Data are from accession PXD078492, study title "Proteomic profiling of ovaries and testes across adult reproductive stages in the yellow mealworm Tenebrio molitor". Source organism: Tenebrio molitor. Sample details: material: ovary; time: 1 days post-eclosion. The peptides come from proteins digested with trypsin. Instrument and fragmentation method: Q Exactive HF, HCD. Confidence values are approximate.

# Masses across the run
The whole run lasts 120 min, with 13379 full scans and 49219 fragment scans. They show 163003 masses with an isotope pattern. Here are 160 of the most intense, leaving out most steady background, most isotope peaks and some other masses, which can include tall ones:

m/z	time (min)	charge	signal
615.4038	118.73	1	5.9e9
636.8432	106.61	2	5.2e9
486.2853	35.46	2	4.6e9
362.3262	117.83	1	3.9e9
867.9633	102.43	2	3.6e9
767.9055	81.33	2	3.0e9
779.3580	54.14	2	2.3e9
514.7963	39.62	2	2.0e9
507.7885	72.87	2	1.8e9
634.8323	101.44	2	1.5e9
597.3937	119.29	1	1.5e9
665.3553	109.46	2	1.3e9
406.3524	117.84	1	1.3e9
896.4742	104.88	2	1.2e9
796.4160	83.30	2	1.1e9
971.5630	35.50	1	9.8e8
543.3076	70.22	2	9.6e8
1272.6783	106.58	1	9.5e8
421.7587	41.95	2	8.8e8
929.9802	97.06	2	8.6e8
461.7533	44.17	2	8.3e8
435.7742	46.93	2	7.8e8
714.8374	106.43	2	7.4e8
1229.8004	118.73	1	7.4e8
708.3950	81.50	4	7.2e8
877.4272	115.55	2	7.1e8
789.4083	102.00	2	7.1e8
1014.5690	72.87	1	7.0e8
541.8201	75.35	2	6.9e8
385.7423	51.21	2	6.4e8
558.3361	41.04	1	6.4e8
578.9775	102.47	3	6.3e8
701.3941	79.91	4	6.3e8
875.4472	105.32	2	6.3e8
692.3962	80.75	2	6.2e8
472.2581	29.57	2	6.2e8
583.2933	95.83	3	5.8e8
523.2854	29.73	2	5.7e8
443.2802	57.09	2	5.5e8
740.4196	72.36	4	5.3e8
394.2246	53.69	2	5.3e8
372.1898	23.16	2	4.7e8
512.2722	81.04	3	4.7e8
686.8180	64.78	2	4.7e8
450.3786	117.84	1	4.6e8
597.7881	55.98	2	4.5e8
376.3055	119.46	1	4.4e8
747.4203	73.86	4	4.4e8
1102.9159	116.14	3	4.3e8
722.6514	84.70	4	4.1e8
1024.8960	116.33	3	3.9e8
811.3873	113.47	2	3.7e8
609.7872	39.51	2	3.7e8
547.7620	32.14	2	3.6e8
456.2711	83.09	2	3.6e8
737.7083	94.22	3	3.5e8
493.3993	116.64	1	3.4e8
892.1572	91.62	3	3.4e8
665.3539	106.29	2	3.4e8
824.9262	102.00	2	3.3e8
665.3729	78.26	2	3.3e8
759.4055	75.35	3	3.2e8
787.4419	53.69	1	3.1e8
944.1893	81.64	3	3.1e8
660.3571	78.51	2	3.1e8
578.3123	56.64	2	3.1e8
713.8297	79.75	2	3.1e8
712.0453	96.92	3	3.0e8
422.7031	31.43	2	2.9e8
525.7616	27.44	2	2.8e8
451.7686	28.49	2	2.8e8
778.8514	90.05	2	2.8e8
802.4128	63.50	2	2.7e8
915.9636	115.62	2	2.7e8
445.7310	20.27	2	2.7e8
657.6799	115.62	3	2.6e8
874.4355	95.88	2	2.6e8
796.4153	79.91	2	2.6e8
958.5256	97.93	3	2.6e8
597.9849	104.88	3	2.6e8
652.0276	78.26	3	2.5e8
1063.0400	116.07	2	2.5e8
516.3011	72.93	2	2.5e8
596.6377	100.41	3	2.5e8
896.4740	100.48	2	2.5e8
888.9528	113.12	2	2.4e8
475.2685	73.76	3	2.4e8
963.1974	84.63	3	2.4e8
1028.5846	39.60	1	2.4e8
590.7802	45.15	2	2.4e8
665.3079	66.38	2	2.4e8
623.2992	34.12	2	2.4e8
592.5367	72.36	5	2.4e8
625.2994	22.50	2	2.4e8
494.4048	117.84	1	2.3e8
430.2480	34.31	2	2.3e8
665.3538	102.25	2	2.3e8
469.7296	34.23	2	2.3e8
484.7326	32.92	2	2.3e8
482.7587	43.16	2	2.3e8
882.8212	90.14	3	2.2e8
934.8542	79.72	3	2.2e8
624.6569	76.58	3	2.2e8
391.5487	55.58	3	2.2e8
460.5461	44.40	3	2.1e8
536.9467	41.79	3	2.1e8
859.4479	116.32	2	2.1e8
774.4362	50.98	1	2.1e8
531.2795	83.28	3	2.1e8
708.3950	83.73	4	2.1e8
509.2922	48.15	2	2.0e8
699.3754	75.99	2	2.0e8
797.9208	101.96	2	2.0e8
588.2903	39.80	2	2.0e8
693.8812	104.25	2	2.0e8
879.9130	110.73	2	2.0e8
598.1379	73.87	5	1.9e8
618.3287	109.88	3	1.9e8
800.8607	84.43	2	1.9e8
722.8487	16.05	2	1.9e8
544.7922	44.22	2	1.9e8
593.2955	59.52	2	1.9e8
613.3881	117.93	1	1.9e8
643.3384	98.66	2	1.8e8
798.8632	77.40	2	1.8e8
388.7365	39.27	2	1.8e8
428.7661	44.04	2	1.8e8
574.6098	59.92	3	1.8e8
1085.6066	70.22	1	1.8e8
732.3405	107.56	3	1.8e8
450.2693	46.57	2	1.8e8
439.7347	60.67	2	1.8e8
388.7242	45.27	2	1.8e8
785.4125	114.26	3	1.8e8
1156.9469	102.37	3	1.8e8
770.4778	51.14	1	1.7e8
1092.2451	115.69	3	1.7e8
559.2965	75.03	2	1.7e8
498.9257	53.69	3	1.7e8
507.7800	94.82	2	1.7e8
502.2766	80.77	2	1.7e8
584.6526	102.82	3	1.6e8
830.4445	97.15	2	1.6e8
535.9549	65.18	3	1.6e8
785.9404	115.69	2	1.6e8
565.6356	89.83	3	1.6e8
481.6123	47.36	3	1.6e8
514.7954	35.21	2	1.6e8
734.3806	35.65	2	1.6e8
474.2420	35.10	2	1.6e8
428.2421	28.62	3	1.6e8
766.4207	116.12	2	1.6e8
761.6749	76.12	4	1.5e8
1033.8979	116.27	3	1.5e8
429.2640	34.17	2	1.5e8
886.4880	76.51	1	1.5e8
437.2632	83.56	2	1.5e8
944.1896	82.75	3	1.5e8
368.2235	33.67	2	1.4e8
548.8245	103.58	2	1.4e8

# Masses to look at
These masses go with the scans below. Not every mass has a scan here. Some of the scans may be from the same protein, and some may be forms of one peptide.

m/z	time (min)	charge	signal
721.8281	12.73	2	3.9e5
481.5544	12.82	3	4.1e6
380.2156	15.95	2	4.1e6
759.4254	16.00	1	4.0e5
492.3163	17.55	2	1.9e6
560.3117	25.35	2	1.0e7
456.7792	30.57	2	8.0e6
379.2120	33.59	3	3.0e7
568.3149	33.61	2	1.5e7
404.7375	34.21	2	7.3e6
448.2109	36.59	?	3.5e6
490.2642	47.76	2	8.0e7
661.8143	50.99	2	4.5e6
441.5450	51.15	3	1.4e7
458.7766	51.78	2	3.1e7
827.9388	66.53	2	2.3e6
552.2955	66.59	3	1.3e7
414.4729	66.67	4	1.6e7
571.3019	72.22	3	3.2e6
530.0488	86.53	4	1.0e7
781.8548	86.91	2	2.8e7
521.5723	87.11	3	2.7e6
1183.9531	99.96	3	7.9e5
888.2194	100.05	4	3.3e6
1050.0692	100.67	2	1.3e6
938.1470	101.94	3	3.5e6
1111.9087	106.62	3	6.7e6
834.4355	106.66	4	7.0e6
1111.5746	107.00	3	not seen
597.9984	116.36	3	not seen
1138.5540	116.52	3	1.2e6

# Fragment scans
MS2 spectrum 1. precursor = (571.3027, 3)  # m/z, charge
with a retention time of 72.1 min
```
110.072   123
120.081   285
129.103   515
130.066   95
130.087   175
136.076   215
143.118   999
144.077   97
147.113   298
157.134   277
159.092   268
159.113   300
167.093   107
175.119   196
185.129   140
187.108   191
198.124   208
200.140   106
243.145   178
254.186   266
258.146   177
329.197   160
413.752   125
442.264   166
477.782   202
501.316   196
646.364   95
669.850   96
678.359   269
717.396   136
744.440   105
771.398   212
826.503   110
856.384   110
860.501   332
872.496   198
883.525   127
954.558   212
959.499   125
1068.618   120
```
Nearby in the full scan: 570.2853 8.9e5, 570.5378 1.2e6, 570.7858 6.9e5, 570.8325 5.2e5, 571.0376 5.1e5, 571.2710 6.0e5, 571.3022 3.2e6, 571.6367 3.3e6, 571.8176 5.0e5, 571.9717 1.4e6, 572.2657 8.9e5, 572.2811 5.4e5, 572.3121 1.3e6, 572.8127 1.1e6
Best candidate: (cam)-LWNTFHRPDLVEK
Confidence: about even
Runners-up: none
From: NADP-dependent oxidoreductase domain-containing protein (GEV33_014433, A0A8J6L751), if the peptide is right
Peak assignments: 143.118 [a1] | 129.103 [y1-H2O] | 147.113 [y1] | 120.081 [imm F] | 678.359 [y11++] | 159.092 [imm W] | 771.398 [y12++] | 258.146 [y2-H2O] | 130.087 [y1-NH3] | 329.197 [a2] | 110.072 [imm H] | 669.850 [y11-NH3++] | 130.066 [y2-NH3++]

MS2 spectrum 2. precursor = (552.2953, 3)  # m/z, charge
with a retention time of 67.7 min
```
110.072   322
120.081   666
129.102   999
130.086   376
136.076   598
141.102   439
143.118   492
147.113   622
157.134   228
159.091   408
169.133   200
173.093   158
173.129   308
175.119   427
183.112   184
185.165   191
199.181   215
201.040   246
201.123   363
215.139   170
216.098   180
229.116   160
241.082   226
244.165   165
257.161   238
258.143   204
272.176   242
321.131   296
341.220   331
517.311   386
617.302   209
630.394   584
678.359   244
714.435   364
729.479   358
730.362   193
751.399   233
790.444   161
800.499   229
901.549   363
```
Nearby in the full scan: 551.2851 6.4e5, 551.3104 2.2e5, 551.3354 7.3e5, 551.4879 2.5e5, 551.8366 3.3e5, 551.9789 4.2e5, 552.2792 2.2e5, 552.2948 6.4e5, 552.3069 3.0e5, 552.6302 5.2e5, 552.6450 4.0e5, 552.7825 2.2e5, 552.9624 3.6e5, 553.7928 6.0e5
Best candidate: LWNTFHRPDLVEK
Confidence: about even
Runners-up: none
From: NADP-dependent oxidoreductase domain-containing protein (GEV33_014433, A0A8J6L751), if the peptide is right
Peak assignments: 129.102 [y1-H2O] | 120.081 [imm F] | 147.113 [y1] | 159.091 [imm W] | 130.086 [y1-NH3] | 110.072 [imm H] | 678.359 [y11++] | 272.176 [a2] | 258.143 [y2-H2O]

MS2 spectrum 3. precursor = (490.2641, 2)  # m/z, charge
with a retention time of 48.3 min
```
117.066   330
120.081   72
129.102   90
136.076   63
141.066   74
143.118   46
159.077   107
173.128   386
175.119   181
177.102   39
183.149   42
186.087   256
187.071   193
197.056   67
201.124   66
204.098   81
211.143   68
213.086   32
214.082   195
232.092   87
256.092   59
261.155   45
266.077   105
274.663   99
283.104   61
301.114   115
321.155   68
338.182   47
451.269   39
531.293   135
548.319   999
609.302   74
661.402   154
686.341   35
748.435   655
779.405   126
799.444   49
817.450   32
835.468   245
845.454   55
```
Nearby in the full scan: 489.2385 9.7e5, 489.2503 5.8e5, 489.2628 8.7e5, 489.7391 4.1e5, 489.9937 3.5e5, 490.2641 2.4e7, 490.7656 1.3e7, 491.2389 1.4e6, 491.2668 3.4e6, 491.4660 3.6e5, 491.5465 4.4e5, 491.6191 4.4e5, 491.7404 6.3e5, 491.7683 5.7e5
Best candidate: SIGISNFNK
Confidence: more likely than not
Runners-up: SIGLSNFNK (less likely)
The sequence fits with Ile and with Leu.
From: NADP-dependent oxidoreductase domain-containing protein (GEV33_014433, A0A8J6L751)
Peak assignments for the first candidate: 173.128 [a2] | 779.405 [y7] | 129.102 [y1-H2O] | 609.302 [y5] | 120.081 [imm F] | 201.124 [b2] | 261.155 [y2]

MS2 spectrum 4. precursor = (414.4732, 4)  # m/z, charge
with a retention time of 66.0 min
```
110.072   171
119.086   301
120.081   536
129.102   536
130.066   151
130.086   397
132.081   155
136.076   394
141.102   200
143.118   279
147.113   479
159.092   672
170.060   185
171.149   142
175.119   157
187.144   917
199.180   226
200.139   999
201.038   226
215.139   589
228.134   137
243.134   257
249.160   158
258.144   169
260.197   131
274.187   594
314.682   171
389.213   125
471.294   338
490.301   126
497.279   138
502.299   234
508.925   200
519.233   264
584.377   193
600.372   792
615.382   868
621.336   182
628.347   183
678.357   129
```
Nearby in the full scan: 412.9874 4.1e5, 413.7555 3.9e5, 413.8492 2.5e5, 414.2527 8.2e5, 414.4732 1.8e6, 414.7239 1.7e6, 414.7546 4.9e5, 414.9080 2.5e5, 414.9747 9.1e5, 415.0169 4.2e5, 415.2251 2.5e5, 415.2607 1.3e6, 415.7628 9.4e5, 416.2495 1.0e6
Best candidate: LWNTFHRPDLVEK
Confidence: highly likely
Runners-up: none
From: NADP-dependent oxidoreductase domain-containing protein (GEV33_014433, A0A8J6L751)
Peak assignments: 159.092 [imm W] | 129.102 [y1-H2O] | 120.081 [imm F] | 147.113 [y1] | 130.086 [y1-NH3] | 621.336 [y10++] | 110.072 [imm H] | 258.144 [y2-H2O] | 130.066 [y2-NH3++] | 497.279 [y8++] | 678.357 [y11++]

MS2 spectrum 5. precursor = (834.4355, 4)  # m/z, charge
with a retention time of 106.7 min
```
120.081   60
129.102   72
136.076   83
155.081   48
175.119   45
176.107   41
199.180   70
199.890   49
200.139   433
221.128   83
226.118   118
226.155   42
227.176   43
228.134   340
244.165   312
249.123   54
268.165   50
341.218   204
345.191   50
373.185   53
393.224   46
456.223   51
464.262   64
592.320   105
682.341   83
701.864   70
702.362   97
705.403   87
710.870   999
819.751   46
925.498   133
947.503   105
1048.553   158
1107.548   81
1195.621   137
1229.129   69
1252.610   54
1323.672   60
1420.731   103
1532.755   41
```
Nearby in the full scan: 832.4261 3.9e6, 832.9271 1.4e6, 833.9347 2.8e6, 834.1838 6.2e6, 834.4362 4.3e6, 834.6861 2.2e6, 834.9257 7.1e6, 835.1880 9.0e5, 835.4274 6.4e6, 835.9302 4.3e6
Best candidate: NIIITAYSPLGSPDRPWAKPDDPQLLDDPK isolated at M+2
Confidence: about even
Runners-up: none
From: NADP-dependent oxidoreductase domain-containing protein (GEV33_014433, A0A8J6L751), if the peptide is right
Peak assignments: 200.139 [a2] | 228.134 [b2] | 244.165 [y2] | 341.218 [b3] | 925.498 [y8] | 682.341 [y12-NH3++] | 136.076 [imm Y] | 129.102 [y1-H2O] | 1229.129 [y22++] | 1252.610 [y11] | 456.223 [int SPDR] | 268.165 [int PLG] | 819.751 [y22+++] | 226.155 [y2-H2O]

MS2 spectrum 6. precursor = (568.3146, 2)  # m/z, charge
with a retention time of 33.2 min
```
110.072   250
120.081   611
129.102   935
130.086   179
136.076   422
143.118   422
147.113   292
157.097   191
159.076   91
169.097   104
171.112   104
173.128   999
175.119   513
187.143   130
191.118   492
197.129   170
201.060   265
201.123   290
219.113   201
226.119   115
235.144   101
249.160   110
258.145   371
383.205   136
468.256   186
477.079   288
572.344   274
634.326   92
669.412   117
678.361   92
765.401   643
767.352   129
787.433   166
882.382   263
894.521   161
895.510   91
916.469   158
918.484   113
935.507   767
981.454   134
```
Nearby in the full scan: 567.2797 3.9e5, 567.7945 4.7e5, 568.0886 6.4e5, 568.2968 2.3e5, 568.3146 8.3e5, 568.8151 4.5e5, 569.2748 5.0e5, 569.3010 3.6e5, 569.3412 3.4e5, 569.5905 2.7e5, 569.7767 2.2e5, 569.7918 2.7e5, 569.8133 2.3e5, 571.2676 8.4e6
Best candidate: SIGISNFNKR
Confidence: more likely than not
Runners-up: SIGLSNFNKR (less likely)
The sequence fits with Ile and with Leu.
From: NADP-dependent oxidoreductase domain-containing protein (GEV33_014433, A0A8J6L751)
Peak assignments for the first candidate: 173.128 [a2] | 935.507 [y8] | 765.401 [y6] | 120.081 [imm F] | 175.119 [y1] | 143.118 [int IG-CO] | 258.145 [b3] | 201.123 [b2] | 468.256 [y8++] | 383.205 [y6++] | 918.484 [y8-NH3] | 171.112 [int IG]

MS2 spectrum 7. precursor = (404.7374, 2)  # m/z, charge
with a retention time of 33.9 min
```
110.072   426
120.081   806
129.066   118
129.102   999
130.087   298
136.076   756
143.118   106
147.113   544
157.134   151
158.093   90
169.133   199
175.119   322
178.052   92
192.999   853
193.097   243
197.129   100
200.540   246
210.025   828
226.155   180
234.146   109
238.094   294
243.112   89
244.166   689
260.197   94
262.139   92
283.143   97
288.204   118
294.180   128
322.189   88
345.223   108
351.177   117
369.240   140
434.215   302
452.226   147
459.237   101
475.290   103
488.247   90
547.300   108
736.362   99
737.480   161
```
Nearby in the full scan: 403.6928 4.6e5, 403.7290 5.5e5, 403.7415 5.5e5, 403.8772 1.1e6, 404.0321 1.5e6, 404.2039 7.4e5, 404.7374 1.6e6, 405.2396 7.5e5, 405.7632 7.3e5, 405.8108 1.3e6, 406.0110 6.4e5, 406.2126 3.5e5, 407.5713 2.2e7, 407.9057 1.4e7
Best candidate: (carb)-GHITIPK
Confidence: more likely than not
Runners-up: none
From: NADP-dependent oxidoreductase domain-containing protein (GEV33_014433, A0A8J6L751), if the peptide is right
Peak assignments: 129.102 [y1-H2O] | 244.166 [y2] | 147.113 [y1] | 110.072 [imm H] | 434.215 [b4-H2O] | 130.087 [y1-NH3] | 238.094 [b2] | 226.155 [y2-H2O] | 452.226 [b4] | 351.177 [b3] | 547.300 [b5-H2O]

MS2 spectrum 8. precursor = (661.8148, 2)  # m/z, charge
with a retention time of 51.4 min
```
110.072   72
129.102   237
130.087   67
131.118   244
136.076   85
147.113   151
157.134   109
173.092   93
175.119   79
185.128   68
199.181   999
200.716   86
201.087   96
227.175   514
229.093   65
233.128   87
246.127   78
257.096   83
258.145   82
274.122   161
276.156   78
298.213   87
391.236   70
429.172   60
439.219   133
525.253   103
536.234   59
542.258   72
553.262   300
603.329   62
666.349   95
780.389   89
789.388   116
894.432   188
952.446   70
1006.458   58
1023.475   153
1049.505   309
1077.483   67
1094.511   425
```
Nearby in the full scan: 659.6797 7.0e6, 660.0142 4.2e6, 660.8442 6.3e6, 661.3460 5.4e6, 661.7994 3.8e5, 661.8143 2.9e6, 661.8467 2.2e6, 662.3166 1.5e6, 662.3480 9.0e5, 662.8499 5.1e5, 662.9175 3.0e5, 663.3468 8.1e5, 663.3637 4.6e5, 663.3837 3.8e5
Best candidate: IC(cam)PYADAFTHK
Confidence: almost certain
Runners-up: none
From: NADP-dependent oxidoreductase domain-containing protein (GEV33_014433, A0A8J6L751)
Peak assignments: 1049.505 [y9] | 129.102 [y1-H2O] | 274.122 [b2] | 147.113 [y1] | 789.388 [y7] | 525.253 [y9++] | 136.076 [imm Y] | 246.127 [a2] | 110.072 [imm H] | 952.446 [y8] | 130.087 [y1-NH3] | 603.329 [y5]
Likely interfering peptide: LLAENNINYEK, 2+, precursor 660.84. Ions: 227.175 [b2] | 276.156 [y2] | 298.213 [b3] | 439.219 [y3] | 553.262 [y4] | 666.349 [y5] | 780.389 [y6] | 894.432 [y7] | 1023.475 [y8] | 1094.511 [y9]

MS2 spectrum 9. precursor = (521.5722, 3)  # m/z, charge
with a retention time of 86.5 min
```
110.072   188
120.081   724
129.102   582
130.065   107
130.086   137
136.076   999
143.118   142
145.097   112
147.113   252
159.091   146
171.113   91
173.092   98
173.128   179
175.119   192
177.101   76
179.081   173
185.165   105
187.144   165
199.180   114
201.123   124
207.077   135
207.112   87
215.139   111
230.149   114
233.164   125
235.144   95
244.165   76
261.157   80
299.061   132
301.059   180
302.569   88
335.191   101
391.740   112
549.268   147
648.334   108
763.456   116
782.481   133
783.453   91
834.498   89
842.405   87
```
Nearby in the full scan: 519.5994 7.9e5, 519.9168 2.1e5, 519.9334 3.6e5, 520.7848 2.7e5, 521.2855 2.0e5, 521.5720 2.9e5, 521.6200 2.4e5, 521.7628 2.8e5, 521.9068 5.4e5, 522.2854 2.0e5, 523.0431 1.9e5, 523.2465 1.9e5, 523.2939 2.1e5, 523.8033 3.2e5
Best candidate: TAYSDVDYVDTWK
Confidence: highly likely
Runners-up: none
From: NADP-dependent oxidoreductase domain-containing protein (GEV33_014433, A0A8J6L751)
Peak assignments: 136.076 [imm Y] | 129.102 [y1-H2O] | 147.113 [y1] | 549.268 [y4] | 159.091 [imm W] | 130.086 [y1-NH3] | 145.097 [a2] | 648.334 [y5] | 173.092 [b2]

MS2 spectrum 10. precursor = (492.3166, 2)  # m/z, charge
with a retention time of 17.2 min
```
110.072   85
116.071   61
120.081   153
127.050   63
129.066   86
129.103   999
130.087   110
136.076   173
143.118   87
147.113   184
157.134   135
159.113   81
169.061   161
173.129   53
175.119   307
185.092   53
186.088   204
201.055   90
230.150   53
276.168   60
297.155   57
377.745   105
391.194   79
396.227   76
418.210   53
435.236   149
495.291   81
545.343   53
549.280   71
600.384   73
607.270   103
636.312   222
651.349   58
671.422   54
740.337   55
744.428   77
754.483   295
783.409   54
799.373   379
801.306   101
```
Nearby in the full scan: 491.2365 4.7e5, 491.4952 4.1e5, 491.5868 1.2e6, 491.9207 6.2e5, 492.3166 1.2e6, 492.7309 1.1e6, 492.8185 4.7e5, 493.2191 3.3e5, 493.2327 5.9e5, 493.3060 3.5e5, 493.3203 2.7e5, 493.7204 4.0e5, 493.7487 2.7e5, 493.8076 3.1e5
Best candidate: KTPAQVVLK
Confidence: less likely
Runners-up: none
From: NADP-dependent oxidoreductase domain-containing protein (GEV33_014433, A0A8J6L751), if the peptide is right
Peak assignments: 129.103 [y1-H2O] | 754.483 [y7] | 147.113 [y1] | 130.087 [y1-NH3] | 377.745 [y7++] | 230.150 [b2]

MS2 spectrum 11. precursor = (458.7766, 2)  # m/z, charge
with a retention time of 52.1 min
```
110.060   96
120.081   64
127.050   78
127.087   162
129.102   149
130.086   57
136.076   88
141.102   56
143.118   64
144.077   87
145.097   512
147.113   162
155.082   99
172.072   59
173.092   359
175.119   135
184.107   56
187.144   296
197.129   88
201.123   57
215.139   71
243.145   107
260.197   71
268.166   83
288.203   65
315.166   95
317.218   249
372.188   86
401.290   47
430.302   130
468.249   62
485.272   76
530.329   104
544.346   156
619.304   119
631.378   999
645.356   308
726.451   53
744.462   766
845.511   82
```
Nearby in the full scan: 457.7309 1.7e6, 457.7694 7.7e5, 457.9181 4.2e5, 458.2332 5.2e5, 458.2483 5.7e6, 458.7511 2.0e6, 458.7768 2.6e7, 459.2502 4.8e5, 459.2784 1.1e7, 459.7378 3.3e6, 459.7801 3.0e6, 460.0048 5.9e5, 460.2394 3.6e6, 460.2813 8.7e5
Best candidate: ATLSNLGLK
Confidence: almost certain
Runners-up: none
From: NADP-dependent oxidoreductase domain-containing protein (GEV33_014433, A0A8J6L751)
Peak assignments: 631.378 [y6] | 744.462 [y7] | 145.097 [a2] | 173.092 [b2] | 187.144 [int TL-CO] | 317.218 [y3] | 147.113 [y1] | 544.346 [y5] | 129.102 [y1-H2O] | 430.302 [y4] | 155.082 [b2-H2O] | 315.166 [int LSN] | 197.129 [int TL-H2O] | 372.188 [int SNLG] | 268.166 [b3-H2O] | 845.511 [y8] | 215.139 [int TL] | 260.197 [y2] | 201.123 [int LS] | 130.086 [y1-NH3] | 726.451 [y7-H2O]

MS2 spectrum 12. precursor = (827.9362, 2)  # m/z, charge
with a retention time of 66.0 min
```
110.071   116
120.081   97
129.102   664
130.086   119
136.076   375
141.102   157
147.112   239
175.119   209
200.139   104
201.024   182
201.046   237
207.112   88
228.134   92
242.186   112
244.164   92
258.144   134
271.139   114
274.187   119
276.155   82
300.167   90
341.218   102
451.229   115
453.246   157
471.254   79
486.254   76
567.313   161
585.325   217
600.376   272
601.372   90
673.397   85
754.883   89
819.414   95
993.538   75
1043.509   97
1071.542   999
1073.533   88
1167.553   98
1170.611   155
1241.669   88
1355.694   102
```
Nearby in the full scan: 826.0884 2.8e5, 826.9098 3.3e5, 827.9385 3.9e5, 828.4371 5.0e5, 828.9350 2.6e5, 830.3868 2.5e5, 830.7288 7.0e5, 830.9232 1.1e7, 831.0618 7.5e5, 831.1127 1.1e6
Best candidate: LWNTFHRPDLVEK
Confidence: almost certain
Runners-up: none
From: NADP-dependent oxidoreductase domain-containing protein (GEV33_014433, A0A8J6L751)
Peak assignments: 129.102 [y1-H2O] | 147.112 [y1] | 585.325 [y5-H2O] | 258.144 [y2-H2O] | 130.086 [y1-NH3] | 110.071 [imm H] | 1355.694 [y11] | 1167.553 [b9] | 120.081 [imm F] | 819.414 [parent-NH3++] | 300.167 [b2] | 754.883 [b12++] | 1241.669 [y10] | 276.155 [y2] | 993.538 [y8]

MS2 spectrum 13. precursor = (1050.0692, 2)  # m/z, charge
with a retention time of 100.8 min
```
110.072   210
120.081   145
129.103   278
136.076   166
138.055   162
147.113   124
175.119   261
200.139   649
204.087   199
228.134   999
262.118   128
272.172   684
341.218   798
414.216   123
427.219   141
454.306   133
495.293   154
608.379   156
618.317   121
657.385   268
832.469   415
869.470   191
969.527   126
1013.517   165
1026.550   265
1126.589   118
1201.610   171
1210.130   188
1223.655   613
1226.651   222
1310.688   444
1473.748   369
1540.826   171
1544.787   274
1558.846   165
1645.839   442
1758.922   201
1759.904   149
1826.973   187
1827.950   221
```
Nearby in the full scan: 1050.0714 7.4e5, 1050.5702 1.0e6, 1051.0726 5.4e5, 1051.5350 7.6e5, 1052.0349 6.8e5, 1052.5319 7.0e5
Best candidate: NIIITAYSPLGSPDRPWAK
Confidence: almost certain
Runners-up: none
From: NADP-dependent oxidoreductase domain-containing protein (GEV33_014433, A0A8J6L751)
Peak assignments: 228.134 [b2] | 341.218 [b3] | 200.139 [a2] | 1223.655 [y11] | 1310.688 [y12] | 1645.839 [y15] | 1473.748 [y13] | 129.103 [y1-H2O] | 1544.787 [y14] | 657.385 [y5] | 1758.922 [y16] | 869.470 [y7] | 136.076 [imm Y] | 1013.517 [y9] | 608.379 [b6-H2O] | 454.306 [b4] | 147.113 [y1]

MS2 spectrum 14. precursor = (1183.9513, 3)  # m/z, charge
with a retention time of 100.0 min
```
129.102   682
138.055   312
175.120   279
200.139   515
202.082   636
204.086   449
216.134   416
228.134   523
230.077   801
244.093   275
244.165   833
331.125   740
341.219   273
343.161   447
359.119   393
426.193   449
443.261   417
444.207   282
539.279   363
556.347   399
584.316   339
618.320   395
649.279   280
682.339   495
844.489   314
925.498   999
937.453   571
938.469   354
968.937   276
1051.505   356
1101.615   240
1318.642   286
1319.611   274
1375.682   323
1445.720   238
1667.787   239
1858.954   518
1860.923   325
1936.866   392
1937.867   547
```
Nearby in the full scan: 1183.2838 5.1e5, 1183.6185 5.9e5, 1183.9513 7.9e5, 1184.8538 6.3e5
Best candidate: SKNIIITAYSPLGSPDRPWAKPDDPQLLDDPK isolated at M+2
Confidence: about even
Runners-up: none
From: NADP-dependent oxidoreductase domain-containing protein (GEV33_014433, A0A8J6L751), if the peptide is right
Peak assignments: 925.498 [y8] | 244.165 [y2] | 129.102 [y1-H2O] | 682.339 [y12-NH3++] | 443.261 [b4] | 216.134 [b2] | 556.347 [b5] | 341.219 [int NII]

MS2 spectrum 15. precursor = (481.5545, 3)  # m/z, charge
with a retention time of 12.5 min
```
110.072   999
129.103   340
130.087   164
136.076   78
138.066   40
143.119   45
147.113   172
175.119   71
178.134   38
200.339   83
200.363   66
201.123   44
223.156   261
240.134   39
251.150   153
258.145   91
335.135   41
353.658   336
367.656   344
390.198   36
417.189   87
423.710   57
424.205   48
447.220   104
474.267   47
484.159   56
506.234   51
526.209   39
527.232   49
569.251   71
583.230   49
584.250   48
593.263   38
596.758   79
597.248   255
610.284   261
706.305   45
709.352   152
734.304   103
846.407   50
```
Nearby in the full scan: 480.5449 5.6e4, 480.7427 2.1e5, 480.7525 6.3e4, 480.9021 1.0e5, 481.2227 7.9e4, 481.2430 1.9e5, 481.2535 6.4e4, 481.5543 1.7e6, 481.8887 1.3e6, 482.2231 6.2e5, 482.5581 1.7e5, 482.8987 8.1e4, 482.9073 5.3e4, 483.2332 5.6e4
Best candidate: HIDC(cam)AHVYGNEK
Confidence: almost certain
Runners-up: none
From: NADP-dependent oxidoreductase domain-containing protein (GEV33_014433, A0A8J6L751)
Peak assignments: 110.072 [imm H] | 367.656 [b6++] | 129.103 [y1-H2O] | 610.284 [y5] | 223.156 [a2] | 597.248 [b5] | 147.113 [y1] | 130.087 [y1-NH3] | 251.150 [b2] | 709.352 [y6] | 447.220 [y4] | 734.304 [b6] | 258.145 [y2-H2O] | 417.189 [b7++] | 596.758 [y10++] | 136.076 [imm Y] | 569.251 [a5] | 423.710 [y7++] | 484.159 [int DC(cam)AH] | 846.407 [y7] | 527.232 [b9++] | 584.250 [b10++] | 706.305 [a6] | 335.135 [int YGN] | 526.209 [b4] | 390.198 [y3]

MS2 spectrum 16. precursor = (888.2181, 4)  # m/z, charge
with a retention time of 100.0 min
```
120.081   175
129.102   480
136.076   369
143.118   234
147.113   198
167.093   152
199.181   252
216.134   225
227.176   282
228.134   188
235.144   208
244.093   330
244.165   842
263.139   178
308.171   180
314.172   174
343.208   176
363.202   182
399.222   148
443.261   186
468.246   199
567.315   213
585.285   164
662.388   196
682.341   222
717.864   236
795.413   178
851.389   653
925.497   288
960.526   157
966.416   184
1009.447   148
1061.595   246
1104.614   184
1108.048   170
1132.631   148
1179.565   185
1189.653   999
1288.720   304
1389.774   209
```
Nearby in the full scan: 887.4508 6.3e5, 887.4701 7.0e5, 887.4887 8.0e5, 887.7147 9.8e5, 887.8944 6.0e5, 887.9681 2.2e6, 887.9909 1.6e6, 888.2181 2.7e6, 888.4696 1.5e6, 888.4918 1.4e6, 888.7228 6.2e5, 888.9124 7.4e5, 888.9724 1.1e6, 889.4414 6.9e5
Best candidate: SKNIIITAYSPLGSPDRPWAKPDDPQLLDDPK isolated at M+2
Confidence: about even
Runners-up: none
From: NADP-dependent oxidoreductase domain-containing protein (GEV33_014433, A0A8J6L751), if the peptide is right
Peak assignments: 244.165 [y2] | 129.102 [y1-H2O] | 136.076 [imm Y] | 925.497 [y8] | 717.864 [y13-NH3++] | 216.134 [b2] | 682.341 [y12-NH3++] | 567.315 [int PQLLD] | 147.113 [y1] | 443.261 [b4]

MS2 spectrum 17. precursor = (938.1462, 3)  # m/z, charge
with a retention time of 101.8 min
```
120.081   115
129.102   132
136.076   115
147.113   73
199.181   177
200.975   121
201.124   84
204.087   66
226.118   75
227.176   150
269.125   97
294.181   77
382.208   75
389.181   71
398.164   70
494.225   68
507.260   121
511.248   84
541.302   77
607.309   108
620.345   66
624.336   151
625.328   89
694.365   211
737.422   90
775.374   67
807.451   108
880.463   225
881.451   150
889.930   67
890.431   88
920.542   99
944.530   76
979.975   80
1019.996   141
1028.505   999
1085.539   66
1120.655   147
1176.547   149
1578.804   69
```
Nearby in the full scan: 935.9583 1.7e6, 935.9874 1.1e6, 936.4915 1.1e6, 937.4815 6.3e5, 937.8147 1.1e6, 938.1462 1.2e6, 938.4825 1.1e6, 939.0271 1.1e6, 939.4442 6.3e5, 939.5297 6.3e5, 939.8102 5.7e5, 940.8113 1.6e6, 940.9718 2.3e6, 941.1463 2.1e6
Best candidate: LLENATIPPVTNQIEC(cam)HPYLTQMK isolated at M+2
Confidence: highly likely
Runners-up: none
From: NADP-dependent oxidoreductase domain-containing protein (GEV33_014433, A0A8J6L751)
Peak assignments: 1028.505 [y17++] | 880.463 [y7] | 199.181 [a2] | 624.336 [b6-H2O] | 227.176 [b2] | 1019.996 [y17-NH3++] | 129.102 [y1-H2O] | 507.260 [y4] | 136.076 [imm Y] | 737.422 [b7-H2O] | 201.124 [int VT] | 979.975 [y16++] | 541.302 [b5] | 294.181 [int PPV] | 147.113 [y1] | 620.345 [y5]

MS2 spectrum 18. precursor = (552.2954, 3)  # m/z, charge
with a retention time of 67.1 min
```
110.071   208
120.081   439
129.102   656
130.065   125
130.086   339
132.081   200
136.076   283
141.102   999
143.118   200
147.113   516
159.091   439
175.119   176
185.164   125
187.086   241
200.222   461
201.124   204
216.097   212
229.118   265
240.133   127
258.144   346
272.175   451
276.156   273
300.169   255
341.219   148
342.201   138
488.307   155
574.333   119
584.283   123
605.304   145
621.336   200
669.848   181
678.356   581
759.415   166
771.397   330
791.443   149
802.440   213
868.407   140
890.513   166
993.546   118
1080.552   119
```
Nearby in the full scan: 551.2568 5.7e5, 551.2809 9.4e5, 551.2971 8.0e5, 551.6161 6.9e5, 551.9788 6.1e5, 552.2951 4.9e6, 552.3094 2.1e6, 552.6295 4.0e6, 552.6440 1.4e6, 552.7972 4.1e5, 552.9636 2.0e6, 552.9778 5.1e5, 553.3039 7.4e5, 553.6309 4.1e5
The same neutral mass as scan 4, at another charge. Recurring here: scan 4's y1, y10++ and y11++.
Best candidate: LWNTFHRPDLVEK
Confidence: almost certain
Runners-up: none
From: NADP-dependent oxidoreductase domain-containing protein (GEV33_014433, A0A8J6L751)
Peak assignments: 129.102 [y1-H2O] | 678.356 [y11++] | 147.113 [y1] | 272.175 [a2] | 159.091 [imm W] | 120.081 [imm F] | 258.144 [y2-H2O] | 130.086 [y1-NH3] | 771.397 [y12++] | 276.156 [y2] | 229.118 [int DL] | 300.169 [b2] | 216.097 [int NT] | 110.071 [imm H] | 201.124 [int DL-CO] | 621.336 [y10++] | 669.848 [y11-NH3++] | 488.307 [y4] | 342.201 [int LVE] | 584.283 [b9++] | 993.546 [y8]

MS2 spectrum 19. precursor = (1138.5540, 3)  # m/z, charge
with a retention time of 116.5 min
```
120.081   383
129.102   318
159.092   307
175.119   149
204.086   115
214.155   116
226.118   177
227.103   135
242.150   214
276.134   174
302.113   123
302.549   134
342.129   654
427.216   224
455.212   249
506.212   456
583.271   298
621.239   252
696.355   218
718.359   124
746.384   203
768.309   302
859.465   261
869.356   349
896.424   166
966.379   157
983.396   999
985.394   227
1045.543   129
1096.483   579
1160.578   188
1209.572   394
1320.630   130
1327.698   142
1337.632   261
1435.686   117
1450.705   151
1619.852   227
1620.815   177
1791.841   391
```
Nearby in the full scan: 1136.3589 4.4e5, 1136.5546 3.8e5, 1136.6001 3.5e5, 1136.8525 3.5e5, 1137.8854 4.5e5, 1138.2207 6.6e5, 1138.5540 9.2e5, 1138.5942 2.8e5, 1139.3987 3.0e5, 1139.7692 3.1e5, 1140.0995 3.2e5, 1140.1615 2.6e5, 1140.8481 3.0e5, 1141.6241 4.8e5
Best candidate: IKQNFDIWDFQLAPEDIQLINTFDC(cam)NGR isolated at M+3
Confidence: almost certain
Runners-up: none
From: NADP-dependent oxidoreductase domain-containing protein (GEV33_014433, A0A8J6L751)
Peak assignments: 983.396 [y8] | 342.129 [int PED] | 1096.483 [y9] | 506.212 [y4] | 1209.572 [y10] | 1791.841 [y15] | 120.081 [imm F] | 869.356 [y7] | 159.092 [imm W] | 768.309 [y6] | 583.271 [int PEDIQ] | 859.465 [b7] | 1337.632 [y11] | 621.239 [y5] | 455.212 [int PEDI] | 696.355 [int PEDIQL] | 242.150 [int QL] | 746.384 [b6] | 1160.578 [b9] | 276.134 [int FQ] | 896.424 [y15++] | 966.379 [y8-NH3] | 1450.705 [y12] | 175.119 [y1] | 227.103 [int PE] | 1045.543 [b8] | 718.359 [b11++] | 302.113 [y5-H2O++] | 1435.686 [b11] | 214.155 [int QL-CO]

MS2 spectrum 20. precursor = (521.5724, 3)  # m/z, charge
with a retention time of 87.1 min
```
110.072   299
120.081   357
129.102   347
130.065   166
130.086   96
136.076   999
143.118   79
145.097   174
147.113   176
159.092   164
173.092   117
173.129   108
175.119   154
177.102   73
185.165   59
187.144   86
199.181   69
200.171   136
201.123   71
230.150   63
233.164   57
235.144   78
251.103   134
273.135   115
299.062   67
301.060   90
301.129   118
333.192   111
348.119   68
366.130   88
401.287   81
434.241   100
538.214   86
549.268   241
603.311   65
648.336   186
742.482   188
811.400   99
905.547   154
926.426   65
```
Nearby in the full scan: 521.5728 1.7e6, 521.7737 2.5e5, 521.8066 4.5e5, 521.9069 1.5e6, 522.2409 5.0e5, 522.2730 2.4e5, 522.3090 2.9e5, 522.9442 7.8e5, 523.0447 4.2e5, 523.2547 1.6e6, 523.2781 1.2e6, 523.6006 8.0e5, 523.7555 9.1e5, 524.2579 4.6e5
Same precursor as scan 9. The peaks in common include that scan's b2, y1, y4 and y5.
Best candidate: TAYSDVDYVDTWK
Confidence: almost certain
Runners-up: none
From: NADP-dependent oxidoreductase domain-containing protein (GEV33_014433, A0A8J6L751)
Peak assignments: 136.076 [imm Y] | 129.102 [y1-H2O] | 549.268 [y4] | 648.336 [y5] | 147.113 [y1] | 145.097 [a2] | 159.092 [imm W] | 251.103 [int YS] | 173.092 [b2] | 333.192 [y2] | 434.241 [y3] | 811.400 [y6] | 130.086 [y1-NH3] | 366.130 [int YSD] | 538.214 [b5] | 348.119 [int YSD-H2O] | 926.426 [y7]

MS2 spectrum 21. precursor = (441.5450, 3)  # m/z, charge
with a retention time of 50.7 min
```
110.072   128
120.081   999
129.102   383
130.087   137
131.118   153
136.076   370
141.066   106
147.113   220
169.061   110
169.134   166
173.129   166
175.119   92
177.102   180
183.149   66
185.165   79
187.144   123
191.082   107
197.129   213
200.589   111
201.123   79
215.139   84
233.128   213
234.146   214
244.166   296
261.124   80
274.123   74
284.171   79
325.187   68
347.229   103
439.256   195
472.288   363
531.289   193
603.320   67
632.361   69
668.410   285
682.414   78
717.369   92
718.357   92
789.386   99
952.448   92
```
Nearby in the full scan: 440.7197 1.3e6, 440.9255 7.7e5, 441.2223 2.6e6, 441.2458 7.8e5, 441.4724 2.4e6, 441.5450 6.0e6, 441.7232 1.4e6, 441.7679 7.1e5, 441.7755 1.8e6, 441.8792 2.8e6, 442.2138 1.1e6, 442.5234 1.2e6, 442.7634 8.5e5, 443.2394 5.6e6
Same neutral mass as scan 8, in a different charge state. Recurring here: that scan's b2, y1, y5, y7 and y8.
Best candidate: IC(cam)PYADAFTHK
Confidence: almost certain
Runners-up: none
From: NADP-dependent oxidoreductase domain-containing protein (GEV33_014433, A0A8J6L751)
Peak assignments: 120.081 [imm F] | 129.102 [y1-H2O] | 136.076 [imm Y] | 147.113 [y1] | 130.087 [y1-NH3] | 110.072 [imm H] | 789.386 [y7] | 718.357 [y6] | 952.448 [y8] | 284.171 [y2] | 274.123 [b2] | 603.320 [y5]

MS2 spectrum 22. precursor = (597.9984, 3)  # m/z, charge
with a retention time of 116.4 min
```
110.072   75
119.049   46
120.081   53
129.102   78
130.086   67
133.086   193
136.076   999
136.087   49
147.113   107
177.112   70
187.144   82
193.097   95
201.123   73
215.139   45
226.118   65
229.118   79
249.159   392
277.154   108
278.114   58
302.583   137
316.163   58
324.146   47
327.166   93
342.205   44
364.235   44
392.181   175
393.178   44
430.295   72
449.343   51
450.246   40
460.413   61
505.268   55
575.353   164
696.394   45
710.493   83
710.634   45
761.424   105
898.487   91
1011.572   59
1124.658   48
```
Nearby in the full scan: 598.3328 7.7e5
Best candidate: YLDLYLIHWPFALK
Confidence: almost certain
Runners-up: none
From: NADP-dependent oxidoreductase domain-containing protein (GEV33_014433, A0A8J6L751)
Peak assignments: 136.076 [imm Y] | 249.159 [a2] | 392.181 [b3] | 575.353 [y5] | 277.154 [b2] | 147.113 [y1] | 761.424 [y6] | 898.487 [y7] | 229.118 [int LD] | 129.102 [y1-H2O] | 110.072 [imm H] | 201.123 [int LD-CO] | 130.086 [y1-NH3] | 1011.572 [y8] | 316.163 [int PFA] | 505.268 [b4] | 120.081 [imm F] | 1124.658 [y9] | 324.146 [int HW] | 364.235 [int LIH]

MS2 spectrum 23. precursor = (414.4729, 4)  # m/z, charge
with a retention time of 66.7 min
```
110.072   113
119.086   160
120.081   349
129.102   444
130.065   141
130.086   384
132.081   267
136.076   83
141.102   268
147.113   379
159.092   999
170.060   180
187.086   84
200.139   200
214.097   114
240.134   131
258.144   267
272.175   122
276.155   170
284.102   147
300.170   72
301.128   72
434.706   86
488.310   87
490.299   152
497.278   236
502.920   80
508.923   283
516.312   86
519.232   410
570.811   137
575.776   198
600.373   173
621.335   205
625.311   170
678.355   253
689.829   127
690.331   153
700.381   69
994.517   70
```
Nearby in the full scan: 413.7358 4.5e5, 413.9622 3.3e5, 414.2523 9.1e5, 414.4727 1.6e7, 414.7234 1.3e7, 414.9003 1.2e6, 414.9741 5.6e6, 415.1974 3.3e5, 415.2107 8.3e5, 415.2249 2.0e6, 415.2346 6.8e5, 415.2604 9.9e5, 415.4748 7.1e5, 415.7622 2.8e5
Same precursor as scan 4. Shared peaks include scan 4's y1, y8++, y10++ and y11++.
Best candidate: LWNTFHRPDLVEK
Confidence: almost certain
Runners-up: none
From: NADP-dependent oxidoreductase domain-containing protein (GEV33_014433, A0A8J6L751)
Peak assignments: 159.092 [imm W] | 129.102 [y1-H2O] | 130.086 [y1-NH3] | 147.113 [y1] | 120.081 [imm F] | 258.144 [y2-H2O] | 678.355 [y11++] | 497.278 [y8++] | 621.335 [y10++] | 575.776 [b9-NH3++] | 276.155 [y2] | 570.811 [y9++] | 272.175 [a2] | 110.072 [imm H] | 488.310 [y4] | 300.170 [b2] | 301.128 [int WN] | 700.381 [y6]

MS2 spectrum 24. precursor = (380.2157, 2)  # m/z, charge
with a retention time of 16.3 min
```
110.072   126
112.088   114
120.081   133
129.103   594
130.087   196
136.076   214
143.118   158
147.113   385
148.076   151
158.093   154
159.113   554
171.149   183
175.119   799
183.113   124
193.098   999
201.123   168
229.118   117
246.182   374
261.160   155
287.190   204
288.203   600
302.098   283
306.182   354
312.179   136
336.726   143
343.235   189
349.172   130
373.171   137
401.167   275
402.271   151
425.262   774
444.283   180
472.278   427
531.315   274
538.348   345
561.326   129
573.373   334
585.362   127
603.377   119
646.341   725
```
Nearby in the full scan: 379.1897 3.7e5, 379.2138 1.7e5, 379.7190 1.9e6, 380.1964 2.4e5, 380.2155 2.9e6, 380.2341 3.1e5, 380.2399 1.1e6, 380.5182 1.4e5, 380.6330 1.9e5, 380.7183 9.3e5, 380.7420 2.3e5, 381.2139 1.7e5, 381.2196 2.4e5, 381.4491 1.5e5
Best candidate: IDEGVVK
Confidence: highly likely
Runners-up: none
From: NADP-dependent oxidoreductase domain-containing protein (GEV33_014433, A0A8J6L751)
Peak assignments: 646.341 [y6] | 129.103 [y1-H2O] | 147.113 [y1] | 246.182 [y2] | 302.098 [int DEG] | 401.167 [int DEGV] | 531.315 [y5] | 130.087 [y1-NH3] | 201.123 [a2] | 402.271 [y4] | 229.118 [b2]

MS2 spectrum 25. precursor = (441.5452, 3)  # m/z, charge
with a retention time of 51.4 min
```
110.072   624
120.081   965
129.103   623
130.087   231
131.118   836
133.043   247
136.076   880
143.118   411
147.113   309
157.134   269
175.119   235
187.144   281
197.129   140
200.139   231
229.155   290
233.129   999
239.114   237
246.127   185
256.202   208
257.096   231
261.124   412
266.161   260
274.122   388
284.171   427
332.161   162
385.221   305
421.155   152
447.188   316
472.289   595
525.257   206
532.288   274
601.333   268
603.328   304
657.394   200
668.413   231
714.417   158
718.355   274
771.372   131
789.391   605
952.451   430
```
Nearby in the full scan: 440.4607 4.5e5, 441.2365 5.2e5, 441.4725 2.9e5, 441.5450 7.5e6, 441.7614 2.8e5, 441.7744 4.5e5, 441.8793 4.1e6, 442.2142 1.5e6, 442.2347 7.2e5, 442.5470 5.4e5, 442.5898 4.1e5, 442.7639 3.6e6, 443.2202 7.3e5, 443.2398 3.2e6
The same precursor as scan 21. Shared peaks include that scan's b2, y1, y2, y5, y6, y7 and y8.
Best candidate: IC(cam)PYADAFTHK
Confidence: almost certain
Runners-up: none
From: NADP-dependent oxidoreductase domain-containing protein (GEV33_014433, A0A8J6L751)
Peak assignments: 233.129 [int PY-CO] | 120.081 [imm F] | 136.076 [imm Y] | 110.072 [imm H] | 129.103 [y1-H2O] | 789.391 [y7] | 952.451 [y8] | 284.171 [y2] | 261.124 [int PY] | 274.122 [b2] | 447.188 [int PYAD] | 147.113 [y1] | 385.221 [y3] | 603.328 [y5] | 532.288 [y4] | 718.355 [y6] | 266.161 [y2-H2O] | 133.043 [imm C(cam)] | 239.114 [int TH] | 130.087 [y1-NH3] | 525.257 [y9++] | 246.127 [a2] | 332.161 [int PYA] | 421.155 [int C(cam)PY] | 771.372 [y7-H2O]

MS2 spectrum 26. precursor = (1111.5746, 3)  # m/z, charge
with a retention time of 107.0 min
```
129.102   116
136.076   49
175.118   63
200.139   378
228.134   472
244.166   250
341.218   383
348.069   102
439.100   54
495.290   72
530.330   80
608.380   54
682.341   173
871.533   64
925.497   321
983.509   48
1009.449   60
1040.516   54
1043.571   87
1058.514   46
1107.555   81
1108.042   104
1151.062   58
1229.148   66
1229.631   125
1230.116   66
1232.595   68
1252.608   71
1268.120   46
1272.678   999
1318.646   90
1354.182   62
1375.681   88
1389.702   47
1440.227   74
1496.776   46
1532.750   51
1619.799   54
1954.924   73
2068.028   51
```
Best candidate: NIIITAYSPLGSPDRPWAKPDDPQLLDDPK
Confidence: highly likely
Runners-up: none
From: NADP-dependent oxidoreductase domain-containing protein (GEV33_014433, A0A8J6L751)
Peak assignments: 228.134 [b2] | 341.218 [b3] | 200.139 [a2] | 925.497 [y8] | 244.166 [y2] | 682.341 [y12-NH3++] | 129.102 [y1-H2O] | 1440.227 [y26++] | 1252.608 [y11] | 1229.148 [y22++] | 1354.182 [y24++] | 608.380 [b6-H2O] | 1619.799 [y14-H2O] | 1040.516 [y9] | 136.076 [imm Y] | 1389.702 [y25++] | 1496.776 [y27++]

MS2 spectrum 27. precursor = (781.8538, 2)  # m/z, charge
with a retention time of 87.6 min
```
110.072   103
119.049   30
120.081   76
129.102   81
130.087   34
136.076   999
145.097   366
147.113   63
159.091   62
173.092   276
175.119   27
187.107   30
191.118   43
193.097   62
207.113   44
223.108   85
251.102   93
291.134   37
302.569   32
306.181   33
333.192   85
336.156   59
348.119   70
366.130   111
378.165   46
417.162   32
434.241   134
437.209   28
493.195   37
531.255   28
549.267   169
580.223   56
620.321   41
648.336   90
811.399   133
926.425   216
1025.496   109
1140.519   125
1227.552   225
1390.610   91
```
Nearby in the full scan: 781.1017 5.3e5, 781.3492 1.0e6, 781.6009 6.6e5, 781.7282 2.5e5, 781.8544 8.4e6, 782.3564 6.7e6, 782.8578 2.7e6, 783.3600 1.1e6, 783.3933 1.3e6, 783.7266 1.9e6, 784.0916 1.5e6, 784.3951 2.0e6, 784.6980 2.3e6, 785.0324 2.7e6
The same neutral mass as scan 9, in a different charge state. Recurring here: scan 9's b2, y1, y4 and y5.
Best candidate: TAYSDVDYVDTWK
Confidence: almost certain
Runners-up: none
From: NADP-dependent oxidoreductase domain-containing protein (GEV33_014433, A0A8J6L751)
Peak assignments: 136.076 [imm Y] | 145.097 [a2] | 173.092 [b2] | 1227.552 [y10] | 926.425 [y7] | 549.267 [y4] | 434.241 [y3] | 811.399 [y6] | 1140.519 [y9] | 366.130 [int YSD] | 1025.496 [y8] | 251.102 [int YS] | 1390.610 [y11] | 648.336 [y5] | 333.192 [y2] | 223.108 [int YS-CO] | 129.102 [y1-H2O] | 348.119 [int YSD-H2O] | 147.113 [y1] | 159.091 [imm W] | 336.156 [b3] | 378.165 [int VDY] | 493.195 [int DVDY] | 130.087 [y1-NH3] | 417.162 [int SDVD] | 531.255 [y4-H2O]

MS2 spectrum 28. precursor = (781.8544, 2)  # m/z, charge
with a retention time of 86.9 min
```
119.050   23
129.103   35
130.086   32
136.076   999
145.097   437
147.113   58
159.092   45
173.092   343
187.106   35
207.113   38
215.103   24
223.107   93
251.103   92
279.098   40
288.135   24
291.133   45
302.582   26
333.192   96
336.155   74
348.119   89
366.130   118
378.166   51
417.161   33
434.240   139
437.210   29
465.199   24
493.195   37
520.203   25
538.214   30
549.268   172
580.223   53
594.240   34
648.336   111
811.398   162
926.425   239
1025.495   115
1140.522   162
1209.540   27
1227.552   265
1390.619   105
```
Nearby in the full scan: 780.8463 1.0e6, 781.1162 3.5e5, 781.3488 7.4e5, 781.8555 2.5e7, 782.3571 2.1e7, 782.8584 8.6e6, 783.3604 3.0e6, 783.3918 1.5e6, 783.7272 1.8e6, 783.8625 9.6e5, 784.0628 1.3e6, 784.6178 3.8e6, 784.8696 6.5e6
The same neutral mass as scan 9, at another charge and at about the same time. Recurring here: that scan's b2, y1, y4 and y5.
Best candidate: TAYSDVDYVDTWK
Confidence: almost certain
Runners-up: none
From: NADP-dependent oxidoreductase domain-containing protein (GEV33_014433, A0A8J6L751)
Peak assignments: 136.076 [imm Y] | 145.097 [a2] | 173.092 [b2] | 1227.552 [y10] | 926.425 [y7] | 549.268 [y4] | 811.398 [y6] | 1140.522 [y9] | 434.240 [y3] | 366.130 [int YSD] | 1025.495 [y8] | 648.336 [y5] | 1390.619 [y11] | 333.192 [y2] | 223.107 [int YS-CO] | 251.103 [int YS] | 348.119 [int YSD-H2O] | 336.155 [b3] | 147.113 [y1] | 378.166 [int VDY] | 159.092 [imm W] | 279.098 [int DY] | 493.195 [int DVDY] | 187.106 [int DV-CO] | 129.103 [y1-H2O] | 417.161 [int SDVD] | 130.086 [y1-NH3] | 538.214 [b5] | 1209.540 [y10-H2O] | 520.203 [b5-H2O] | 465.199 [int YSDV] | 288.135 [int TW] | 215.103 [int DV]

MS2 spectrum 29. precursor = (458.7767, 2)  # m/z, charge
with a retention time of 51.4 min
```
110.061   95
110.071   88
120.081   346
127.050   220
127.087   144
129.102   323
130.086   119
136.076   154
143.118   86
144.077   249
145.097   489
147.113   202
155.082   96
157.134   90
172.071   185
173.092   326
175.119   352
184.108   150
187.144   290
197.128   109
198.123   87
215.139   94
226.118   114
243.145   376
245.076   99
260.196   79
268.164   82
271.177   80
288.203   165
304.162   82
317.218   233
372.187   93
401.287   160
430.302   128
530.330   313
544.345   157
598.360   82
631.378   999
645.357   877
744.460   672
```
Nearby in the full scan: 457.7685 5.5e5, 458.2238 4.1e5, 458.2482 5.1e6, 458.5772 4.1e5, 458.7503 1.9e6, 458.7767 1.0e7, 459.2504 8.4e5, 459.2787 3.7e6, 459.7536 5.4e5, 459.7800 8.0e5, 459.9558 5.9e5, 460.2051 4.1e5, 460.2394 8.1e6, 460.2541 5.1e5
Same precursor as scan 11. Shared peaks include scan 11's b2, y1, y2, y3, y4, y5, y6 and y7.
Best candidate: ATLSNLGLK
Confidence: almost certain
Runners-up: none
From: NADP-dependent oxidoreductase domain-containing protein (GEV33_014433, A0A8J6L751)
Peak assignments: 631.378 [y6] | 744.460 [y7] | 145.097 [a2] | 173.092 [b2] | 129.102 [y1-H2O] | 317.218 [y3] | 147.113 [y1] | 544.345 [y5] | 430.302 [y4] | 130.086 [y1-NH3] | 155.082 [b2-H2O] | 372.187 [int SNLG] | 268.164 [b3-H2O] | 260.196 [y2]

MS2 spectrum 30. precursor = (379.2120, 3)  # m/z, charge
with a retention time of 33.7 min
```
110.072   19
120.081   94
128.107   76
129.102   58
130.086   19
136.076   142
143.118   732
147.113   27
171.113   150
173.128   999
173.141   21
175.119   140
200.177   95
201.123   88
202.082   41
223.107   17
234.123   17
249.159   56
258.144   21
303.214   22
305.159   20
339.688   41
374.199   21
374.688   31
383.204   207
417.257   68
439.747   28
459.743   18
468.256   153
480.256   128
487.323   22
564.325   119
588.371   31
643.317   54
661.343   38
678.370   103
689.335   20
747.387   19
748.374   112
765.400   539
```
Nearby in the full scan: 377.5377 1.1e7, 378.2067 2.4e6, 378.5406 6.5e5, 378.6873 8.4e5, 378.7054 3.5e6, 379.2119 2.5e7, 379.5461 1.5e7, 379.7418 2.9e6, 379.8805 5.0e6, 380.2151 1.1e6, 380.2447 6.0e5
Best candidate: SIGISNFNKR
Confidence: more likely than not
Runners-up: SIGLSNFNKR (less likely)
The sequence fits with Ile and with Leu.
From: NADP-dependent oxidoreductase domain-containing protein (GEV33_014433, A0A8J6L751)
Peak assignments for the first candidate: 173.128 [a2] | 143.118 [int IG-CO] | 765.400 [y6] | 383.204 [y6++] | 468.256 [y8++] | 171.113 [int IG] | 175.119 [y1] | 564.325 [y4] | 748.374 [y6-NH3] | 678.370 [y5] | 120.081 [imm F] | 201.123 [b2] | 417.257 [y3] | 202.082 [int SN] | 339.688 [y5++] | 661.343 [y5-NH3] | 374.688 [y6-NH3++] | 439.747 [y7++] | 303.214 [y2] | 374.199 [y6-H2O++] | 258.144 [b3] | 747.387 [y6-H2O] | 459.743 [y8-NH3++]

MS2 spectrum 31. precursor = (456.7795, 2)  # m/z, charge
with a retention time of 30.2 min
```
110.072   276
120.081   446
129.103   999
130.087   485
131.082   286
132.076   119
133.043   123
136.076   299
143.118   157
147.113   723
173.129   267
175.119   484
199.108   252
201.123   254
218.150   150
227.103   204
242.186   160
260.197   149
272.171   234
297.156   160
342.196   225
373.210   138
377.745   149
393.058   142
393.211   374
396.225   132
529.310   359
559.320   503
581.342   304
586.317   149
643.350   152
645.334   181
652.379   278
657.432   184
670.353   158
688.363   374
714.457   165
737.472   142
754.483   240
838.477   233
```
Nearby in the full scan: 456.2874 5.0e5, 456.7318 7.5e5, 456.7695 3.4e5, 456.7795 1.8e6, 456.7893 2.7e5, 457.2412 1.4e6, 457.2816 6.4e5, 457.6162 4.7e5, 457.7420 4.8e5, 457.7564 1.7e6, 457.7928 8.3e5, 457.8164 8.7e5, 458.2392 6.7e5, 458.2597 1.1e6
Best candidate: (cam)-TPAQVVLK
Confidence: highly likely
Runners-up: none
From: NADP-dependent oxidoreductase domain-containing protein (GEV33_014433, A0A8J6L751)
Peak assignments: 129.103 [y1-H2O] | 147.113 [y1] | 130.087 [y1-NH3] | 131.082 [a1] | 754.483 [y7] | 657.432 [y6] | 242.186 [y2-H2O] | 297.156 [int PAQ] | 377.745 [y7++] | 260.197 [y2] | 396.225 [int PAQV]

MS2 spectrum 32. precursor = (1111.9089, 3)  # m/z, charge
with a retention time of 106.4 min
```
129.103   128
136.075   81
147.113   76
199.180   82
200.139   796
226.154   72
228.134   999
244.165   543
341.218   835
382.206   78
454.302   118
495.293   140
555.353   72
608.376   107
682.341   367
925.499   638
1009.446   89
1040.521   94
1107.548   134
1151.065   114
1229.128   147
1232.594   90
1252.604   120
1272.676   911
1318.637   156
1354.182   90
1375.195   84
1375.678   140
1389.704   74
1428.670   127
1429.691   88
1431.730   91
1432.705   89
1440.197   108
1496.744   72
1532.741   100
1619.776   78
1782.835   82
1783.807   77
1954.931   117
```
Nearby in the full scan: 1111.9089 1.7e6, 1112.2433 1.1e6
Best candidate: NIIITAYSPLGSPDRPWAKPDDPQLLDDPK isolated at M+1
Confidence: highly likely
Runners-up: none
From: NADP-dependent oxidoreductase domain-containing protein (GEV33_014433, A0A8J6L751)
Peak assignments: 228.134 [b2] | 341.218 [b3] | 200.139 [a2] | 925.499 [y8] | 244.165 [y2] | 682.341 [y12-NH3++] | 1229.128 [y22++] | 129.103 [y1-H2O] | 1252.604 [y11] | 454.302 [b4] | 1440.197 [y26++] | 608.376 [b6-H2O] | 1040.521 [y9] | 1354.182 [y24++] | 136.075 [imm Y] | 147.113 [y1] | 1389.704 [y25++] | 226.154 [y2-H2O] | 1496.744 [y27++] | 555.353 [b5]

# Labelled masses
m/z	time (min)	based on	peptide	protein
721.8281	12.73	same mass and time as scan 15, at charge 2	HIDC(cam)AHVYGNEK	NADP-dependent oxidoreductase domain-containing protein (A0A8J6L751)
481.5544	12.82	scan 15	HIDC(cam)AHVYGNEK	NADP-dependent oxidoreductase domain-containing protein (A0A8J6L751)
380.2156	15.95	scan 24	IDEGVVK	NADP-dependent oxidoreductase domain-containing protein (A0A8J6L751)
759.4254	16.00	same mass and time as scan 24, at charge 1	IDEGVVK	NADP-dependent oxidoreductase domain-containing protein (A0A8J6L751)
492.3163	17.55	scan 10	KTPAQVVLK (only a guess)	NADP-dependent oxidoreductase domain-containing protein (A0A8J6L751), if the peptide is right
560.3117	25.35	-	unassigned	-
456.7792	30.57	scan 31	(cam)-TPAQVVLK	NADP-dependent oxidoreductase domain-containing protein (A0A8J6L751)
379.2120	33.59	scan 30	SIGISNFNKR (I or L uncertain)	NADP-dependent oxidoreductase domain-containing protein (A0A8J6L751)
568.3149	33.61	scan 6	SIGISNFNKR (I or L uncertain)	NADP-dependent oxidoreductase domain-containing protein (A0A8J6L751)
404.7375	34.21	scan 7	(carb)-GHITIPK (uncertain)	NADP-dependent oxidoreductase domain-containing protein (A0A8J6L751), if the peptide is right
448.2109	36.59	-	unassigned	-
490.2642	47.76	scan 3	SIGISNFNK (I or L uncertain)	NADP-dependent oxidoreductase domain-containing protein (A0A8J6L751)
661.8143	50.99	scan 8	IC(cam)PYADAFTHK	NADP-dependent oxidoreductase domain-containing protein (A0A8J6L751)
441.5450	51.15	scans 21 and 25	IC(cam)PYADAFTHK	NADP-dependent oxidoreductase domain-containing protein (A0A8J6L751)
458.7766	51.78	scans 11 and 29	ATLSNLGLK	NADP-dependent oxidoreductase domain-containing protein (A0A8J6L751)
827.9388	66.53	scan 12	LWNTFHRPDLVEK	NADP-dependent oxidoreductase domain-containing protein (A0A8J6L751)
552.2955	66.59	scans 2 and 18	LWNTFHRPDLVEK	NADP-dependent oxidoreductase domain-containing protein (A0A8J6L751)
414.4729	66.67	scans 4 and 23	LWNTFHRPDLVEK	NADP-dependent oxidoreductase domain-containing protein (A0A8J6L751)
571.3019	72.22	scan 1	(cam)-LWNTFHRPDLVEK (only a guess)	NADP-dependent oxidoreductase domain-containing protein (A0A8J6L751), if the peptide is right
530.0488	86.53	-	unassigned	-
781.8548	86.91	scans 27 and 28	TAYSDVDYVDTWK	NADP-dependent oxidoreductase domain-containing protein (A0A8J6L751)
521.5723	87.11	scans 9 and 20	TAYSDVDYVDTWK	NADP-dependent oxidoreductase domain-containing protein (A0A8J6L751)
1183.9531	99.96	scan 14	SKNIIITAYSPLGSPDRPWAKPDDPQLLDDPK isolated at M+2 (uncertain)	NADP-dependent oxidoreductase domain-containing protein (A0A8J6L751), if the peptide is right
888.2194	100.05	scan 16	SKNIIITAYSPLGSPDRPWAKPDDPQLLDDPK isolated at M+2 (uncertain)	NADP-dependent oxidoreductase domain-containing protein (A0A8J6L751), if the peptide is right
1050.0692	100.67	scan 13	NIIITAYSPLGSPDRPWAK	NADP-dependent oxidoreductase domain-containing protein (A0A8J6L751)
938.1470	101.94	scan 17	LLENATIPPVTNQIEC(cam)HPYLTQMK isolated at M+2	NADP-dependent oxidoreductase domain-containing protein (A0A8J6L751)
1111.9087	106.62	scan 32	NIIITAYSPLGSPDRPWAKPDDPQLLDDPK isolated at M+1	NADP-dependent oxidoreductase domain-containing protein (A0A8J6L751)
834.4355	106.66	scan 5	NIIITAYSPLGSPDRPWAKPDDPQLLDDPK isolated at M+2 (uncertain)	NADP-dependent oxidoreductase domain-containing protein (A0A8J6L751), if the peptide is right
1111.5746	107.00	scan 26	NIIITAYSPLGSPDRPWAKPDDPQLLDDPK	NADP-dependent oxidoreductase domain-containing protein (A0A8J6L751)
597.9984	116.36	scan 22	YLDLYLIHWPFALK	NADP-dependent oxidoreductase domain-containing protein (A0A8J6L751)
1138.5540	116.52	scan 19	IKQNFDIWDFQLAPEDIQLINTFDC(cam)NGR isolated at M+3	NADP-dependent oxidoreductase domain-containing protein (A0A8J6L751)

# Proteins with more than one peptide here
- Scans 3, 4, 6, 8, 9, 11, 12, 13, 15, 17, 18, 19, 20, 21, 22, 23, 24, 25, 26, 27, 28, 29, 30, 31 and 32: 14 peptides of NADP-dependent oxidoreductase domain-containing protein (GEV33_014433, A0A8J6L751). These scans cover residues 81-93, 97-119, 133-145, 158-167, 172-195, 204-233, 244-251, 270-308, 341-352 and 362-368 of its 1175 residues. Scans 1, 2, 5, 7, 10, 14 and 16 may belong here too.